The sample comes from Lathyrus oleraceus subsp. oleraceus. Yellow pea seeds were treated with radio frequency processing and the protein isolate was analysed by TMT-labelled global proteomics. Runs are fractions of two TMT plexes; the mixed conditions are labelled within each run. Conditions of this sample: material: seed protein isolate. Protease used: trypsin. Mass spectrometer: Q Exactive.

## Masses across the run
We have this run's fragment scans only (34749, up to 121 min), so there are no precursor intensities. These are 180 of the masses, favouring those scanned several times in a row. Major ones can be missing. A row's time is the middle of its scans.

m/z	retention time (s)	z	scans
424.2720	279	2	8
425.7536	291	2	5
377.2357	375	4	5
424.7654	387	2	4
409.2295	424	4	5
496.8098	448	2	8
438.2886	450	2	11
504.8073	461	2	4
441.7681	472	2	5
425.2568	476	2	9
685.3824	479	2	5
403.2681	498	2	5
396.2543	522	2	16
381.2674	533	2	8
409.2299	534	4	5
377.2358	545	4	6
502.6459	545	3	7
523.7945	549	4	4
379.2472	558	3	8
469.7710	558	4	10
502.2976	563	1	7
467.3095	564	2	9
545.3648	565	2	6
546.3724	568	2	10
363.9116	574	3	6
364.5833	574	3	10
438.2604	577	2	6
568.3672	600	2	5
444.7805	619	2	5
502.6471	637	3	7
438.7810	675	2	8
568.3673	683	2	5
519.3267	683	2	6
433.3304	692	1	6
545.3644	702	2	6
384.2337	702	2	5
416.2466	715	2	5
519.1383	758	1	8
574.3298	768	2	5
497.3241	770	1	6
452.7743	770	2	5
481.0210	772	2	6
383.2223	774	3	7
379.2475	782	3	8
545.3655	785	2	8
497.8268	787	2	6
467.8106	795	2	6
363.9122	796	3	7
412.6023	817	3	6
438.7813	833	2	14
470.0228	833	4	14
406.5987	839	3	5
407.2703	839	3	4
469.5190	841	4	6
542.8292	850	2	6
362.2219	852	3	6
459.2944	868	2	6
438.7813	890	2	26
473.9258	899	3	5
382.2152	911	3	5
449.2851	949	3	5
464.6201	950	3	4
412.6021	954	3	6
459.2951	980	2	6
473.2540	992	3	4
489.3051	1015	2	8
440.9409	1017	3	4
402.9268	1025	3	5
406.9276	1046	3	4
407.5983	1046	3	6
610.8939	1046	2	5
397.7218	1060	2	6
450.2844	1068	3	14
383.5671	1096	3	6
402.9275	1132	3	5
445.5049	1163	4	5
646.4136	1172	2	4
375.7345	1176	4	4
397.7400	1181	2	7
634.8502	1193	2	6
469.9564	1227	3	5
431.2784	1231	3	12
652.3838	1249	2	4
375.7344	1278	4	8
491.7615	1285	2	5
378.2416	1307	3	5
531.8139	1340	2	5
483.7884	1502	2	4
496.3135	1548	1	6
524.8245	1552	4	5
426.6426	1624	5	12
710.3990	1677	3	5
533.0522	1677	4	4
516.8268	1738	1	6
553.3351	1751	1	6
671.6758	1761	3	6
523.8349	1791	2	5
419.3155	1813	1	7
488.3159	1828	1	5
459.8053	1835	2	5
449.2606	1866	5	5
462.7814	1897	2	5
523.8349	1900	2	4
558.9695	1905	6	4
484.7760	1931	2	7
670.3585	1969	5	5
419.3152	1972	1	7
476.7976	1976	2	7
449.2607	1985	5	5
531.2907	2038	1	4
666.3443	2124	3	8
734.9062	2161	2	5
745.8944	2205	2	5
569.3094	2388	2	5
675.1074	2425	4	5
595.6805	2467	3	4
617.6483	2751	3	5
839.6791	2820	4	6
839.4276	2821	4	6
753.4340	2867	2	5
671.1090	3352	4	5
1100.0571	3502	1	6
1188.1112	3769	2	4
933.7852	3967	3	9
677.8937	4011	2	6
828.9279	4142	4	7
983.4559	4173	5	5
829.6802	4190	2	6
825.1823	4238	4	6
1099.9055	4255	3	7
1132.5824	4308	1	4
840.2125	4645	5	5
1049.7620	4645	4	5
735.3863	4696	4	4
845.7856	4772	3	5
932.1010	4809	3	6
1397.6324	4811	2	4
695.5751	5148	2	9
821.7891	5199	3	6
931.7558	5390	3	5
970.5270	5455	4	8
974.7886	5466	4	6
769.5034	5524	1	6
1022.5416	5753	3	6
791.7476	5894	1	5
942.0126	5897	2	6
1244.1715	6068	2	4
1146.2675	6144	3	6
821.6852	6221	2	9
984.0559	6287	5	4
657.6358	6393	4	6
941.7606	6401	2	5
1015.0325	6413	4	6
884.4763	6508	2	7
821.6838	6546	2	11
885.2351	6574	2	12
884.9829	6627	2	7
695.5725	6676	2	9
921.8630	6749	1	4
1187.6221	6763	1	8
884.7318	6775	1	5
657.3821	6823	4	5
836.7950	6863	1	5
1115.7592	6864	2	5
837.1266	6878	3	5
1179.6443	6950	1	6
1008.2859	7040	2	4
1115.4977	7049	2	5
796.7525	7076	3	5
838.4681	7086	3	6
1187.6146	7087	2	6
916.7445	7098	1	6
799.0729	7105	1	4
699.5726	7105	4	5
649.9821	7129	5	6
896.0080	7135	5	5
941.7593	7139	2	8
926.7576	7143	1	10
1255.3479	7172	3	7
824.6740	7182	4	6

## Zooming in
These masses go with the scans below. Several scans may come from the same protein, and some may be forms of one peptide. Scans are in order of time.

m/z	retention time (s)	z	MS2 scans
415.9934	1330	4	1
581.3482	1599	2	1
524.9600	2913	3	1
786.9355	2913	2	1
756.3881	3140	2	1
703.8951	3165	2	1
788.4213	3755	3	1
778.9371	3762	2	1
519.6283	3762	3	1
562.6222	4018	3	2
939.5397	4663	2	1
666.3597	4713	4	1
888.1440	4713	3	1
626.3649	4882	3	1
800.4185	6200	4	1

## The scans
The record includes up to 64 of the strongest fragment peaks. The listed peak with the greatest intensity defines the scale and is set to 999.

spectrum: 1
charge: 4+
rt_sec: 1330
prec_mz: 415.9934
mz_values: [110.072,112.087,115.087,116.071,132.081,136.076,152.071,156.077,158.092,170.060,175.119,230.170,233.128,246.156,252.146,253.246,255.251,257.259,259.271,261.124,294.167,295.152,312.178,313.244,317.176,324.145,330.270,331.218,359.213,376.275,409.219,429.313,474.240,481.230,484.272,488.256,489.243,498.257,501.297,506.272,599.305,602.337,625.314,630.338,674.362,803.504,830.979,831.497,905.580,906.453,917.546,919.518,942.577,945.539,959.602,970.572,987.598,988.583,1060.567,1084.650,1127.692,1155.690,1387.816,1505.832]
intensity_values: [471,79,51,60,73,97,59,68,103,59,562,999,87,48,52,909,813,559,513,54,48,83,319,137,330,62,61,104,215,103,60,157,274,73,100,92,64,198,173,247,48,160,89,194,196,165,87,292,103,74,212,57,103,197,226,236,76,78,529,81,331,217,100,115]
Putative peptide: [TMT6plex]-RDEK[TMT6plex]PAPYAR - very high
From: Ribonuclease (KIW84_051821, A0A9D4WM19)
Peak assignments: {"tag ion": 230.170, "y1": 175.119, "a6": 1127.692, "y4": 506.272, "b4-17": 970.572, "a4": 959.602, "b6": 1155.690, "y6": 674.362, "b3": 630.338, "b2": 501.297, "internal DEK[TMT6plex]": 602.337, "y1-17": 158.092, "b2-17": 484.272, "imm Y": 136.076, "p(2+)": 830.979, "b5": 1084.650, "imm R-17": 112.087, "b4": 987.598, "y4-17": 489.243, "y3": 409.219, "y2": 246.156}
Probably mixed in: [TMT6plex]-EDK[TMT6plex]NDTWHR (4+, m/z 415.47): y2 312.178, b2 474.240, y3 498.257, y4 599.305, b3 831.497, b4 945.539, b5 1060.567

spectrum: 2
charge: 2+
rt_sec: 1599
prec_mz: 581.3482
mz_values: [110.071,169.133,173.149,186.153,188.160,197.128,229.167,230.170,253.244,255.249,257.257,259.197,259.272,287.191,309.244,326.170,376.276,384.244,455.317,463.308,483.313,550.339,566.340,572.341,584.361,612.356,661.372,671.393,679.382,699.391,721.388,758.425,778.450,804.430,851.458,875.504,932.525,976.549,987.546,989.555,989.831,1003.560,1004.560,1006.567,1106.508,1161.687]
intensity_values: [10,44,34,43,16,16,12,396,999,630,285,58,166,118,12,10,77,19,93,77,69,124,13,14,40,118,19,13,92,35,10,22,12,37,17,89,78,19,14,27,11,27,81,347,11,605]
Putative peptide: [TMT6plex]-GPVESSK[TMT6plex] - very high
From: Ribonuclease (KIW84_051821, A0A9D4WM19)
Peak assignments: {"p": 1161.687, "tag ion": 230.170, "y3": 550.339, "b1": 287.191, "b4": 612.356, "a3": 455.317, "y4": 679.382, "y6": 875.504, "y1": 376.276, "y2": 463.308, "b3": 483.313, "a1": 259.197, "a4": 584.361, "b5": 699.391, "b2": 384.244, "y4-18": 661.372, "p-18(2+)": 572.341, "a5": 671.393, "y5": 778.450, "internal PVE": 326.170}

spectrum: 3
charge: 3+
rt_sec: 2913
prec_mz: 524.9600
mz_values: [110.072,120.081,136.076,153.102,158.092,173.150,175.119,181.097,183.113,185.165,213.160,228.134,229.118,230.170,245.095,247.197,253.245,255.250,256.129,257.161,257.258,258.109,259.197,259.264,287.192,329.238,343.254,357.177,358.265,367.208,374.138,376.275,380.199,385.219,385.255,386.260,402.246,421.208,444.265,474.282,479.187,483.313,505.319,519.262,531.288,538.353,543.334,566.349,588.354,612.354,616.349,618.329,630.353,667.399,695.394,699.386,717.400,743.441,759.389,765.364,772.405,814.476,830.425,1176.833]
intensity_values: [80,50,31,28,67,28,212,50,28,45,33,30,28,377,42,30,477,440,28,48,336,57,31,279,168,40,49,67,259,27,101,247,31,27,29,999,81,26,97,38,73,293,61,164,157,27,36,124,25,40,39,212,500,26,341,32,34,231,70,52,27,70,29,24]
Putative peptide: [TMT6plex]-GVPM[Oxidation]EALVEQVR - very high
From: Ribonuclease (KIW84_051821, A0A9D4WM19)
Peak assignments: {"b2": 386.260, "b4": 630.353, "tag ion": 230.170, "b5-64": 695.394, "b3": 483.313, "a2": 358.265, "y6": 743.441, "y1": 175.119, "b1": 287.192, "y4": 531.288, "b4-64": 566.349, "internal PM[Oxidation]E": 374.138, "y3": 402.246, "b5": 759.389, "y7": 814.476, "internal VEQ": 357.177, "y1-17": 158.092, "internal EQ": 258.109, "y2-17": 257.161, "internal LV-28": 185.165, "internal PM[Oxidation]": 245.095, "internal LV": 213.160, "a1": 259.197, "internal QV": 228.134, "b6": 830.425, "internal VE": 229.118, "y3-17": 385.219}

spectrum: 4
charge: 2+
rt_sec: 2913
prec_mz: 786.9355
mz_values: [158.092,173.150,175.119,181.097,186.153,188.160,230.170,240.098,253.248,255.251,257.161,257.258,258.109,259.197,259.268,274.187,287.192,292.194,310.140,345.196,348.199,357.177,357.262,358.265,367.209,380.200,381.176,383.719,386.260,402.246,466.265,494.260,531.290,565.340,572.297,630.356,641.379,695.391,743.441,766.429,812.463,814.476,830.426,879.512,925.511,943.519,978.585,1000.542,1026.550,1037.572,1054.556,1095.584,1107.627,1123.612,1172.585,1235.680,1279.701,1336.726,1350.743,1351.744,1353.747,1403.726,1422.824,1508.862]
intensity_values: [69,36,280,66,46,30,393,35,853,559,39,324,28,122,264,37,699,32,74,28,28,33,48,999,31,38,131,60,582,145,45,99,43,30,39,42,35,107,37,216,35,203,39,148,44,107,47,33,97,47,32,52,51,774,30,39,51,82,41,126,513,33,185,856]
The same neutral mass as scan 3, at another charge and at about the same time. Shared peaks include that scan's b2, b4, b6, y1, y3, y4, y6 and y7.
Putative peptide: [TMT6plex]-GVPM[Oxidation]EALVEQVR - very high
From: Ribonuclease (KIW84_051821, A0A9D4WM19)
Peak assignments: {"a2": 358.265, "y10-64": 1123.612, "b1": 287.192, "b2": 386.260, "tag ion": 230.170, "y1": 175.119, "b6-64": 766.429, "y7": 814.476, "b7-64": 879.512, "y3": 402.246, "a1": 259.197, "b7": 943.519, "b5-64": 695.391, "y1-17": 158.092, "b9-64": 1107.627, "b8-64": 978.585, "b7-18": 925.511, "y4": 531.290, "b4": 630.356, "b10-64": 1235.680, "b6": 830.426, "y2-17": 257.161, "y2": 274.187, "y6": 743.441, "internal VEQ": 357.177}

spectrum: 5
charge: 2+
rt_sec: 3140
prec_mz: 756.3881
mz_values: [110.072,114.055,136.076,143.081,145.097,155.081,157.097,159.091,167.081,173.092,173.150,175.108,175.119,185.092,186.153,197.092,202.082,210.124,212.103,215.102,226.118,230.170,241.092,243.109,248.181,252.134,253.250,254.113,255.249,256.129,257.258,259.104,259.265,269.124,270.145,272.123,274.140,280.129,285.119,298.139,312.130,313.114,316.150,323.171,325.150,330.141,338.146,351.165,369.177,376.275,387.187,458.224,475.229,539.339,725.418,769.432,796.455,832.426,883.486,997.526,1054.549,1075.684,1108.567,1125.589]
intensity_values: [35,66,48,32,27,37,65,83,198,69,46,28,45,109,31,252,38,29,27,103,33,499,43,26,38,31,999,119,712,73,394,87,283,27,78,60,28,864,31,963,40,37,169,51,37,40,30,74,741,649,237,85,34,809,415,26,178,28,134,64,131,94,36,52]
Putative peptide: [Acetyl]-ATTAAGNSAWYK[TMT6plex] - very high
From: Ribonuclease (KIW84_051821, A0A9D4WM19)
Peak assignments: {"b3-18": 298.139, "y2": 539.339, "b4-18": 369.177, "y1": 376.275, "tag ion": 230.170, "y3": 725.418, "b2-18": 197.092, "b4": 387.187, "y4": 796.455, "b3": 316.150, "y5": 883.486, "y7": 1054.549, "b2": 215.102, "internal GNS": 259.104, "b5": 458.224, "imm W": 159.091, "internal TTA-18": 256.129, "internal TA": 173.092, "b1": 114.055, "y6": 997.526, "y8": 1125.589, "imm Y": 136.076, "internal GNS-18": 241.092, "internal AGNS": 330.141, "internal NS": 202.082, "internal TA-18": 155.081, "y8-17": 1108.567, "internal AA": 143.081, "internal TTA": 274.140, "internal TA-28": 145.097, "internal AGN": 243.109}

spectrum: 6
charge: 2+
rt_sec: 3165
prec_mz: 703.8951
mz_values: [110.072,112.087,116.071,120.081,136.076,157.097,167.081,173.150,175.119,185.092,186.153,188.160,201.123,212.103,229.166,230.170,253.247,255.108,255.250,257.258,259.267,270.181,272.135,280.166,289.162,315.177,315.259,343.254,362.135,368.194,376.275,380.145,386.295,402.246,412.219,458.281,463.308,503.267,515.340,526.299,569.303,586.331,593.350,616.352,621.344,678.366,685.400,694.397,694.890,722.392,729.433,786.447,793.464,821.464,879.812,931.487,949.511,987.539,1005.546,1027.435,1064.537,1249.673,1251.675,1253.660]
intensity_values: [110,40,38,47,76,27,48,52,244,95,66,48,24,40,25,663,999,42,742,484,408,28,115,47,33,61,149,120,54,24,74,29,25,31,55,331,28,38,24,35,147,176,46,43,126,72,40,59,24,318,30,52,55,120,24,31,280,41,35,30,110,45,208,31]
Putative peptide: [TMT6plex]-IDYTVPSINR - very high
From: Ribonuclease (KIW84_051821, A0A9D4WM19)
Peak assignments: {"tag ion": 230.170, "b2": 458.281, "b4": 722.392, "y8": 949.511, "y1": 175.119, "y5": 586.331, "a1": 315.259, "y5-17": 569.303, "b3": 621.344, "b5": 821.464, "b1": 343.254, "y2-17": 272.135, "y9": 1064.537, "imm Y": 136.076, "a4": 694.397, "internal PSIN": 412.219, "a5": 793.464, "internal DYT-18": 362.135, "y7": 786.447, "a3": 593.350, "b7-18": 987.539, "imm R-17": 112.087, "y6": 685.400, "b7": 1005.546, "y2": 289.162, "y3": 402.246, "internal DYT": 380.145, "p-18(2+)": 694.890}

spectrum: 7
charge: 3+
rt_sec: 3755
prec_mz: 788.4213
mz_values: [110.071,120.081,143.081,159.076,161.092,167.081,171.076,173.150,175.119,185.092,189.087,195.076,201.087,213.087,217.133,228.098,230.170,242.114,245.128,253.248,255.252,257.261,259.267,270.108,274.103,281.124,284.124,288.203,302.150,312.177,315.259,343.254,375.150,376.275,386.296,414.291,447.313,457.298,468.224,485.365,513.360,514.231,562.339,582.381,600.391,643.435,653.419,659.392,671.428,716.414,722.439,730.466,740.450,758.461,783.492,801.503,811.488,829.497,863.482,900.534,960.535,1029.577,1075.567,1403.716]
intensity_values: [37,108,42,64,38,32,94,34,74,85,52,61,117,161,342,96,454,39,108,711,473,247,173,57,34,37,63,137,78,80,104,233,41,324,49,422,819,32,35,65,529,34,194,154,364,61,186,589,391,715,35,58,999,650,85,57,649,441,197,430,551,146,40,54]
Putative peptide: [TMT6plex]-LAVSASAAETSADPFGPDAK[TMT6plex] - very high
From: Ribonuclease (KIW84_051821, A0A9D4WM19)
Peak assignments: {"b6-18": 740.450, "y2": 447.313, "y5": 716.414, "b6": 758.461, "b7-18": 811.488, "y4": 659.392, "y7": 960.535, "b3": 513.360, "tag ion": 230.170, "b7": 829.497, "b8": 900.534, "b2": 414.291, "b5": 671.428, "b4": 600.391, "internal PF-28": 217.133, "y1": 376.275, "b1": 343.254, "y6": 863.482, "y3": 562.339, "b5-18": 653.419, "internal DP": 213.087, "b4-18": 582.381, "b9": 1029.577, "internal AE": 201.087, "imm F": 120.081, "internal PF": 245.128, "a1": 315.259, "internal TS-18": 171.076, "internal DP-28": 185.092, "internal PFG": 302.150, "a3": 485.365, "internal SA": 159.076, "internal ADP": 284.124, "a5": 643.435, "a6": 730.466, "a7": 801.503, "internal GPD": 270.108, "b13": 1403.716, "internal TS": 189.087, "a2": 386.296, "internal AA": 143.081, "internal TSAD": 375.150, "y8": 1075.567, "internal TS-28": 161.092, "internal PFGPD": 514.231, "internal SAD": 274.103}

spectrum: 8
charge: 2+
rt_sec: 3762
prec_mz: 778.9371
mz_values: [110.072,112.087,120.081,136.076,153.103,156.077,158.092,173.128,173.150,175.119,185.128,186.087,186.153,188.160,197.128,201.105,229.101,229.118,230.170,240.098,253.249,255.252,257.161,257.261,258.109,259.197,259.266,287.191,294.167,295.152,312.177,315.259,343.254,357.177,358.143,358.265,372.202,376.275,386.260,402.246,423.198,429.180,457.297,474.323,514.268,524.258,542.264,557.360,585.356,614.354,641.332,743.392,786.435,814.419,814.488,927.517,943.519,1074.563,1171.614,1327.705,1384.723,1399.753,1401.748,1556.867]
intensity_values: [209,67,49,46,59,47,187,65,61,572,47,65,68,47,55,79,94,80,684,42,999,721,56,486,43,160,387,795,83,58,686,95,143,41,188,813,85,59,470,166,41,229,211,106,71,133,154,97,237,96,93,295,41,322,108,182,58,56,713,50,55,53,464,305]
Compared with scan 4, this peptide measures about 16.00 Da lighter. Recurring here: scan 4's b1, b2, y1 and y3. Shifted by that mass: that scan's b4 to 614.354, b7 to 927.517.
Putative peptide: [TMT6plex]-GVPMEALVEQVR - very high
From: Ribonuclease (KIW84_051821, A0A9D4WM19)
Peak assignments: {"a2": 358.265, "b1": 287.191, "y10": 1171.614, "tag ion": 230.170, "y1": 175.119, "b2": 386.260, "p": 1556.867, "b5": 743.392, "internal PMEA": 429.180, "internal PME": 358.143, "y1-17": 158.092, "b7": 927.517, "y3": 402.246, "a1": 259.197, "internal PMEAL": 542.264, "b4": 614.354, "internal PMEALV": 641.332, "imm R-17": 112.087, "y8": 943.519, "y9": 1074.563, "y2-17": 257.161, "internal VEQ": 357.177}

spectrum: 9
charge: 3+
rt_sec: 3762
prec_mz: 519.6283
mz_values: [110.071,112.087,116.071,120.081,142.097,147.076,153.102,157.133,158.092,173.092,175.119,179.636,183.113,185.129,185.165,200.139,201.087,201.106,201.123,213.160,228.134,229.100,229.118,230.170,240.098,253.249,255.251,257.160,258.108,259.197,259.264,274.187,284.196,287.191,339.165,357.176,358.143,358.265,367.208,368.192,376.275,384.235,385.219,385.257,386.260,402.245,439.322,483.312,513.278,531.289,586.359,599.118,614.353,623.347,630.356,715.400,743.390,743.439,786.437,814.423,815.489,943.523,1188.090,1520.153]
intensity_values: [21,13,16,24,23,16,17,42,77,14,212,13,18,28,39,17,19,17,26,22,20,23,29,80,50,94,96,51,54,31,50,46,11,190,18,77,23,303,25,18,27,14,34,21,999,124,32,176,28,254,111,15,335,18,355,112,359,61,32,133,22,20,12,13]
The same neutral mass as scan 8, in a different charge state and at about the same time. Shared peaks include scan 8's b1, b2, b4, b5, y1, y3 and y8.
Putative peptide: [TMT6plex]-GVPMEALVEQVR - very high
From: Ribonuclease (KIW84_051821, A0A9D4WM19)
Peak assignments: {"b2": 386.260, "b5": 743.390, "y5": 630.356, "b4": 614.353, "a2": 358.265, "y4": 531.289, "y1": 175.119, "b1": 287.191, "b3": 483.312, "y3": 402.245, "a5": 715.400, "a4": 586.359, "tag ion": 230.170, "y1-17": 158.092, "internal VEQ": 357.176, "y6": 743.439, "internal EQ": 258.108, "y2-17": 257.160, "internal EQ-18": 240.098, "y2": 274.187, "internal AL-28": 157.133, "internal LV-28": 185.165, "y3-17": 385.219, "a1": 259.197, "internal VE": 229.118, "y4-18": 513.278, "internal AL": 185.129, "internal VE-28": 201.123, "internal PME": 358.143, "internal PM": 229.100, "internal LV": 213.160, "y8": 943.523, "internal QV": 228.134, "internal EA": 201.087, "internal VEQ-18": 339.165, "internal QV-28": 200.139, "internal PM-28": 201.106, "internal EA-28": 173.092, "y3-18": 384.235, "imm R-17": 112.087, "internal ALV": 284.196}

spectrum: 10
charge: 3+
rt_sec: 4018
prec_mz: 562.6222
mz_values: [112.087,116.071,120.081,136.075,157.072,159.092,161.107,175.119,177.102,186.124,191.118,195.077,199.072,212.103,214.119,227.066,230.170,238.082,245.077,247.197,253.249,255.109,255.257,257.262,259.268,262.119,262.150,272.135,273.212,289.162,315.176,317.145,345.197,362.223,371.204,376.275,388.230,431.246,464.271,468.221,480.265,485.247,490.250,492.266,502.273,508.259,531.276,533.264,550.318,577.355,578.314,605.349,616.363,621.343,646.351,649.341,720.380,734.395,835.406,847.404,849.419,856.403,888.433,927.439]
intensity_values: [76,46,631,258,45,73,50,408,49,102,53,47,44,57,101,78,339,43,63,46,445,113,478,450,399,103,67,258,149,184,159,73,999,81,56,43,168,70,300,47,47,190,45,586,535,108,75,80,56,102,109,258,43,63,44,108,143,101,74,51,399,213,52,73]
Putative peptide: [TMT6plex]-SNFYDALLAAESR - low
From: Ribonuclease (KIW84_051821, A0A9D4WM19), if the peptide is right
Peak assignments: {"imm F": 120.081, "y1": 175.119, "tag ion": 230.170, "imm Y": 136.075, "b5": 856.403, "b3": 578.314, "y5": 533.264, "imm R-17": 112.087, "b6": 927.439, "b2": 431.246, "y2": 262.150, "a3": 550.318, "y6": 646.351}

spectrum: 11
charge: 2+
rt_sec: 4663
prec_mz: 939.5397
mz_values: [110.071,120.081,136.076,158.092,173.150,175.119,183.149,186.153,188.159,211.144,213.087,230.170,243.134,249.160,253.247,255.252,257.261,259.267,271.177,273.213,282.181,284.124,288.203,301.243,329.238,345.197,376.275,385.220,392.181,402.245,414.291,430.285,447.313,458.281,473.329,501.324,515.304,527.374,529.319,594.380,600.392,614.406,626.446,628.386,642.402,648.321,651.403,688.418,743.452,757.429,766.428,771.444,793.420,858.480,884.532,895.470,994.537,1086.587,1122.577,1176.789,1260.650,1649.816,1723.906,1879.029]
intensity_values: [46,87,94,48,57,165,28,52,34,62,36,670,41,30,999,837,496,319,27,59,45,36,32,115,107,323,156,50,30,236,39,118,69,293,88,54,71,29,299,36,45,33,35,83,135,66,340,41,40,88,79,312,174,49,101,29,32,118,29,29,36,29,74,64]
Putative peptide: [TMT6plex]-DLALELVEN[Deamidated]GFAK[TMT6plex] - very high
From: Ribonuclease (KIW84_051821, A0A9D4WM19)
Peak assignments: {"tag ion": 230.170, "y4": 651.403, "b1": 345.197, "b5": 771.444, "b3": 529.319, "b2": 458.281, "y1": 376.275, "b4": 642.402, "a2": 430.285, "b6": 884.532, "imm F": 120.081, "y5": 766.428, "y2": 447.313, "a3": 501.324, "a5": 743.452, "y3": 594.380, "a4": 614.406, "y7": 994.537, "y6": 895.470}

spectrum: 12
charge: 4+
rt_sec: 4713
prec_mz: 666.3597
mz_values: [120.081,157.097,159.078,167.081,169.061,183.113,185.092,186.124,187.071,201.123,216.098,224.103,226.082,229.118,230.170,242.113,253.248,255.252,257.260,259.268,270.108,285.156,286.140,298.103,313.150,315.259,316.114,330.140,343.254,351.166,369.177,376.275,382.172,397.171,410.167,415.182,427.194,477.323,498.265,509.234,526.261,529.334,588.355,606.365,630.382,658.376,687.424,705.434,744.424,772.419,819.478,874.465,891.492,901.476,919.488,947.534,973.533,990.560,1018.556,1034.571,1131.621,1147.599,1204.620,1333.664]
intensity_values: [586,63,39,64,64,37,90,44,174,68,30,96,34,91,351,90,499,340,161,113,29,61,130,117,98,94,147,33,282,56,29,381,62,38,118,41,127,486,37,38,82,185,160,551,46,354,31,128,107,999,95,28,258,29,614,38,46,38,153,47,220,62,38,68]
Putative peptide: [TMT6plex]-IWENFVEGEVVPSGANVETK[TMT6plex] - very high
From: Ribonuclease (KIW84_051821, A0A9D4WM19)
Peak assignments: {"b4": 772.419, "b5": 919.488, "imm F": 120.081, "y3": 606.365, "y2": 477.323, "y1": 376.275, "b3": 658.376, "tag ion": 230.170, "b1": 343.254, "a5": 891.492, "y9": 1131.621, "b2": 529.334, "internal EG": 187.071, "y3-18": 588.355, "b6": 1018.556, "internal EGE": 316.114, "internal VEG": 286.140, "y4": 705.434, "internal PSGAN": 427.194, "internal EGE-18": 298.103, "a4": 744.424, "internal PSGA": 313.150, "internal PSG-18": 224.103, "y5": 819.478, "a1": 315.259, "internal VE": 229.118, "internal PS": 185.092, "internal PSG": 242.113, "internal PSGANV": 526.261, "internal VE-28": 201.123, "b9": 1333.664, "internal EG-18": 169.061, "internal PS-18": 167.081, "internal PS-28": 157.097, "b7": 1147.599, "internal ANV": 285.156, "y8": 1034.571, "a3": 630.382, "internal VEGE": 415.182, "internal EG-28": 159.078, "b8": 1204.620, "y7": 947.534, "a6": 990.560, "internal SGAN": 330.140, "y4-18": 687.424, "internal SGA": 216.098, "b5-18": 901.476}

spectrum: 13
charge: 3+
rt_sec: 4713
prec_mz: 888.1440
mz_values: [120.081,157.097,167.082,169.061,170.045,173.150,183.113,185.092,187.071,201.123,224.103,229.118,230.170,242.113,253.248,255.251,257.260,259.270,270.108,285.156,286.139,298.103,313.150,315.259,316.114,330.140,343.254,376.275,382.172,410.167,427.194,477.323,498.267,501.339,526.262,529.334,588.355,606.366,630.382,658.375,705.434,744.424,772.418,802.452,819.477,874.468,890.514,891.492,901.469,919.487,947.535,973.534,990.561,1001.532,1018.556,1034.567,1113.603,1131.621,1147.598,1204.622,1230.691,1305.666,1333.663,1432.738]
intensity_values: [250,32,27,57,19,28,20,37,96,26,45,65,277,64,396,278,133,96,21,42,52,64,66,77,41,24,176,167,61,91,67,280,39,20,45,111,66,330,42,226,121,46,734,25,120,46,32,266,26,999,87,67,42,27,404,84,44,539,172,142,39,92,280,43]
The same neutral mass as scan 12, in a different charge state and at about the same time. The peaks in common include that scan's y1, y2, y3, y4, y5, y7, y8 and y9.
Putative peptide: [TMT6plex]-IWENFVEGEVVPSGANVETK[TMT6plex] - very high
From: Ribonuclease (KIW84_051821, A0A9D4WM19)
Peak assignments: {"b5": 919.487, "b4": 772.418, "y9": 1131.621, "b6": 1018.556, "y3": 606.366, "y2": 477.323, "b9": 1333.663, "tag ion": 230.170, "a5": 891.492, "imm F": 120.081, "b3": 658.375, "b1": 343.254, "b7": 1147.598, "y1": 376.275, "b8": 1204.622, "y4": 705.434, "y5": 819.477, "b2": 529.334, "internal EG": 187.071, "a9": 1305.666, "y7": 947.535, "y8": 1034.567, "a1": 315.259, "internal PSGAN": 427.194, "y3-18": 588.355, "internal PSGA": 313.150, "internal VE": 229.118, "internal EGE-18": 298.103, "internal PSG": 242.113, "internal EG-18": 169.061, "internal VEG": 286.139, "a4": 744.424, "internal PSG-18": 224.103, "internal PSGANV": 526.262, "y9-18": 1113.603, "b10": 1432.738, "a3": 630.382, "a6": 990.561, "internal ANV": 285.156, "internal EGE": 316.114, "y10": 1230.691, "internal PS": 185.092, "y6": 890.514, "internal PS-28": 157.097, "internal PS-18": 167.082, "b6-17": 1001.532, "internal VE-28": 201.123, "b5-18": 901.469, "y5-17": 802.452, "internal SGAN": 330.140, "a2": 501.339}

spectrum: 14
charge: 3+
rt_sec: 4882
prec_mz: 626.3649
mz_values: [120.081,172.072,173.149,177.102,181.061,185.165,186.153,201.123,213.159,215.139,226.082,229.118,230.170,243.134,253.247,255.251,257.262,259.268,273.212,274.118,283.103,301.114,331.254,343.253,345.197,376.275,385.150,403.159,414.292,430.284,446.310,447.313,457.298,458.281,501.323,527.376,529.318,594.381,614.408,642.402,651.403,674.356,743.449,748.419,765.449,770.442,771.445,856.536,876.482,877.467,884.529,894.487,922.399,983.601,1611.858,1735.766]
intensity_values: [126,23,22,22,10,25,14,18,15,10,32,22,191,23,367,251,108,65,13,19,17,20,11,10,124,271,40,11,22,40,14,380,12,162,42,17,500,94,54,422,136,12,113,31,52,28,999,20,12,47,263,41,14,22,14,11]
Against scan 11, this peptide measures about 0.99 Da lighter. Shared peaks include that scan's b3, b4, b5, b6, y1, y2, y3 and y4. Shifted by that mass: that scan's y5 to 765.449, y6 to 894.487.
Putative peptide: [TMT6plex]-DLALELVENGFAK[TMT6plex] - very high
From: Ribonuclease (KIW84_051821, A0A9D4WM19)
Peak assignments: {"b5": 771.445, "b3": 529.318, "b4": 642.402, "y2": 447.313, "y1": 376.275, "b6": 884.529, "tag ion": 230.170, "b2": 458.281, "y4": 651.403, "imm F": 120.081, "b1": 345.197, "a5": 743.449, "y3": 594.381, "a4": 614.408, "y5": 765.449, "y6-17": 877.467, "a3": 501.323, "y6": 894.487, "a2": 430.284, "y5-17": 748.419, "internal LV-28": 185.165, "internal LE": 243.134, "internal NG": 172.072, "b7": 983.601, "internal VE": 229.118, "a6": 856.536, "internal ENG": 301.114, "internal VE-28": 201.123, "internal ENG-18": 283.103, "internal LV": 213.159, "y6-18": 876.482, "internal LE-28": 215.139}

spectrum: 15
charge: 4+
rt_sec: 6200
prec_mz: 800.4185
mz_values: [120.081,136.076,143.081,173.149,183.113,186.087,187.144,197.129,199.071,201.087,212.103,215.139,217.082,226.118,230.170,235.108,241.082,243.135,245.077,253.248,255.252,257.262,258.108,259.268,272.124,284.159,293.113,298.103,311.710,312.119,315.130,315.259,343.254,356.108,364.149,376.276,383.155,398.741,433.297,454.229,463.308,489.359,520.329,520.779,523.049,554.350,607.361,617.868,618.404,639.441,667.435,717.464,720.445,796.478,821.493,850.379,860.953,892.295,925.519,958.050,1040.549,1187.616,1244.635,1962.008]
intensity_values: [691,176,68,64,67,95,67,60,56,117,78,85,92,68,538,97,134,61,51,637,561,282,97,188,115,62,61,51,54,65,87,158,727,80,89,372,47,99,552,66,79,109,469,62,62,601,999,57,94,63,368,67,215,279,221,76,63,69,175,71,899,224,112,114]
Putative peptide: [TMT6plex]-IPNLEEDFGQEAAEYLSELTLSSGK[TMT6plex] - very high
From: Ribonuclease (KIW84_051821, A0A9D4WM19)
Peak assignments: {"y4": 607.361, "b7": 1040.549, "b1": 343.254, "imm F": 120.081, "b3": 554.350, "y2": 433.297, "tag ion": 230.170, "y3": 520.329, "y1": 376.276, "b4": 667.435, "b5": 796.478, "b8": 1187.616, "y6": 821.493, "y5": 720.445, "imm Y": 136.076, "b6": 925.519, "a1": 315.259, "internal EA": 201.087, "internal EAA": 272.124, "b9": 1244.635, "internal QE": 258.108, "internal GQ": 186.087, "internal SE": 217.082, "internal AEY": 364.149, "internal GQE": 315.130, "internal LT": 215.139, "internal PN": 212.103, "internal AA": 143.081, "internal LT-28": 187.144, "internal PNLE": 454.229, "a4": 639.441, "internal LE": 243.135, "internal EY": 293.113, "internal LT-18": 197.129, "internal SE-18": 199.071, "internal ED": 245.077}

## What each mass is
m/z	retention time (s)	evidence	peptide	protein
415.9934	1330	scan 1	[TMT6plex]-RDEK[TMT6plex]PAPYAR	Ribonuclease (A0A9D4WM19)
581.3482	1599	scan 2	[TMT6plex]-GPVESSK[TMT6plex]	Ribonuclease (A0A9D4WM19)
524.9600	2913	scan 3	[TMT6plex]-GVPM[Oxidation]EALVEQVR	Ribonuclease (A0A9D4WM19)
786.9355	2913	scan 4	[TMT6plex]-GVPM[Oxidation]EALVEQVR	Ribonuclease (A0A9D4WM19)
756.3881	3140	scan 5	[Acetyl]-ATTAAGNSAWYK[TMT6plex]	Ribonuclease (A0A9D4WM19)
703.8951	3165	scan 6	[TMT6plex]-IDYTVPSINR	Ribonuclease (A0A9D4WM19)
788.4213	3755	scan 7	[TMT6plex]-LAVSASAAETSADPFGPDAK[TMT6plex]	Ribonuclease (A0A9D4WM19)
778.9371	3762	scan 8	[TMT6plex]-GVPMEALVEQVR	Ribonuclease (A0A9D4WM19)
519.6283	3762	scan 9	[TMT6plex]-GVPMEALVEQVR	Ribonuclease (A0A9D4WM19)
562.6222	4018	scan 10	[TMT6plex]-SNFYDALLAAESR (uncertain)	Ribonuclease (A0A9D4WM19), if the peptide is right
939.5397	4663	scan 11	[TMT6plex]-DLALELVEN[Deamidated]GFAK[TMT6plex]	Ribonuclease (A0A9D4WM19)
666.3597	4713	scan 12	[TMT6plex]-IWENFVEGEVVPSGANVETK[TMT6plex]	Ribonuclease (A0A9D4WM19)
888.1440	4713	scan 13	[TMT6plex]-IWENFVEGEVVPSGANVETK[TMT6plex]	Ribonuclease (A0A9D4WM19)
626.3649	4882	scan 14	[TMT6plex]-DLALELVENGFAK[TMT6plex]	Ribonuclease (A0A9D4WM19)
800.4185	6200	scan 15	[TMT6plex]-IPNLEEDFGQEAAEYLSELTLSSGK[TMT6plex]	Ribonuclease (A0A9D4WM19)

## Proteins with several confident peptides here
- Scans 1, 2, 3, 4, 5, 6, 7, 8, 9, 11, 12, 13, 14 and 15: 9 peptides of Ribonuclease (KIW84_051821, A0A9D4WM19). These scans cover residues 2-13, 85-94, 186-197, 262-281, 320-332, 428-437, 711-730, 808-814 and 859-883 of its 989 residues. Scan 10 may belong here too.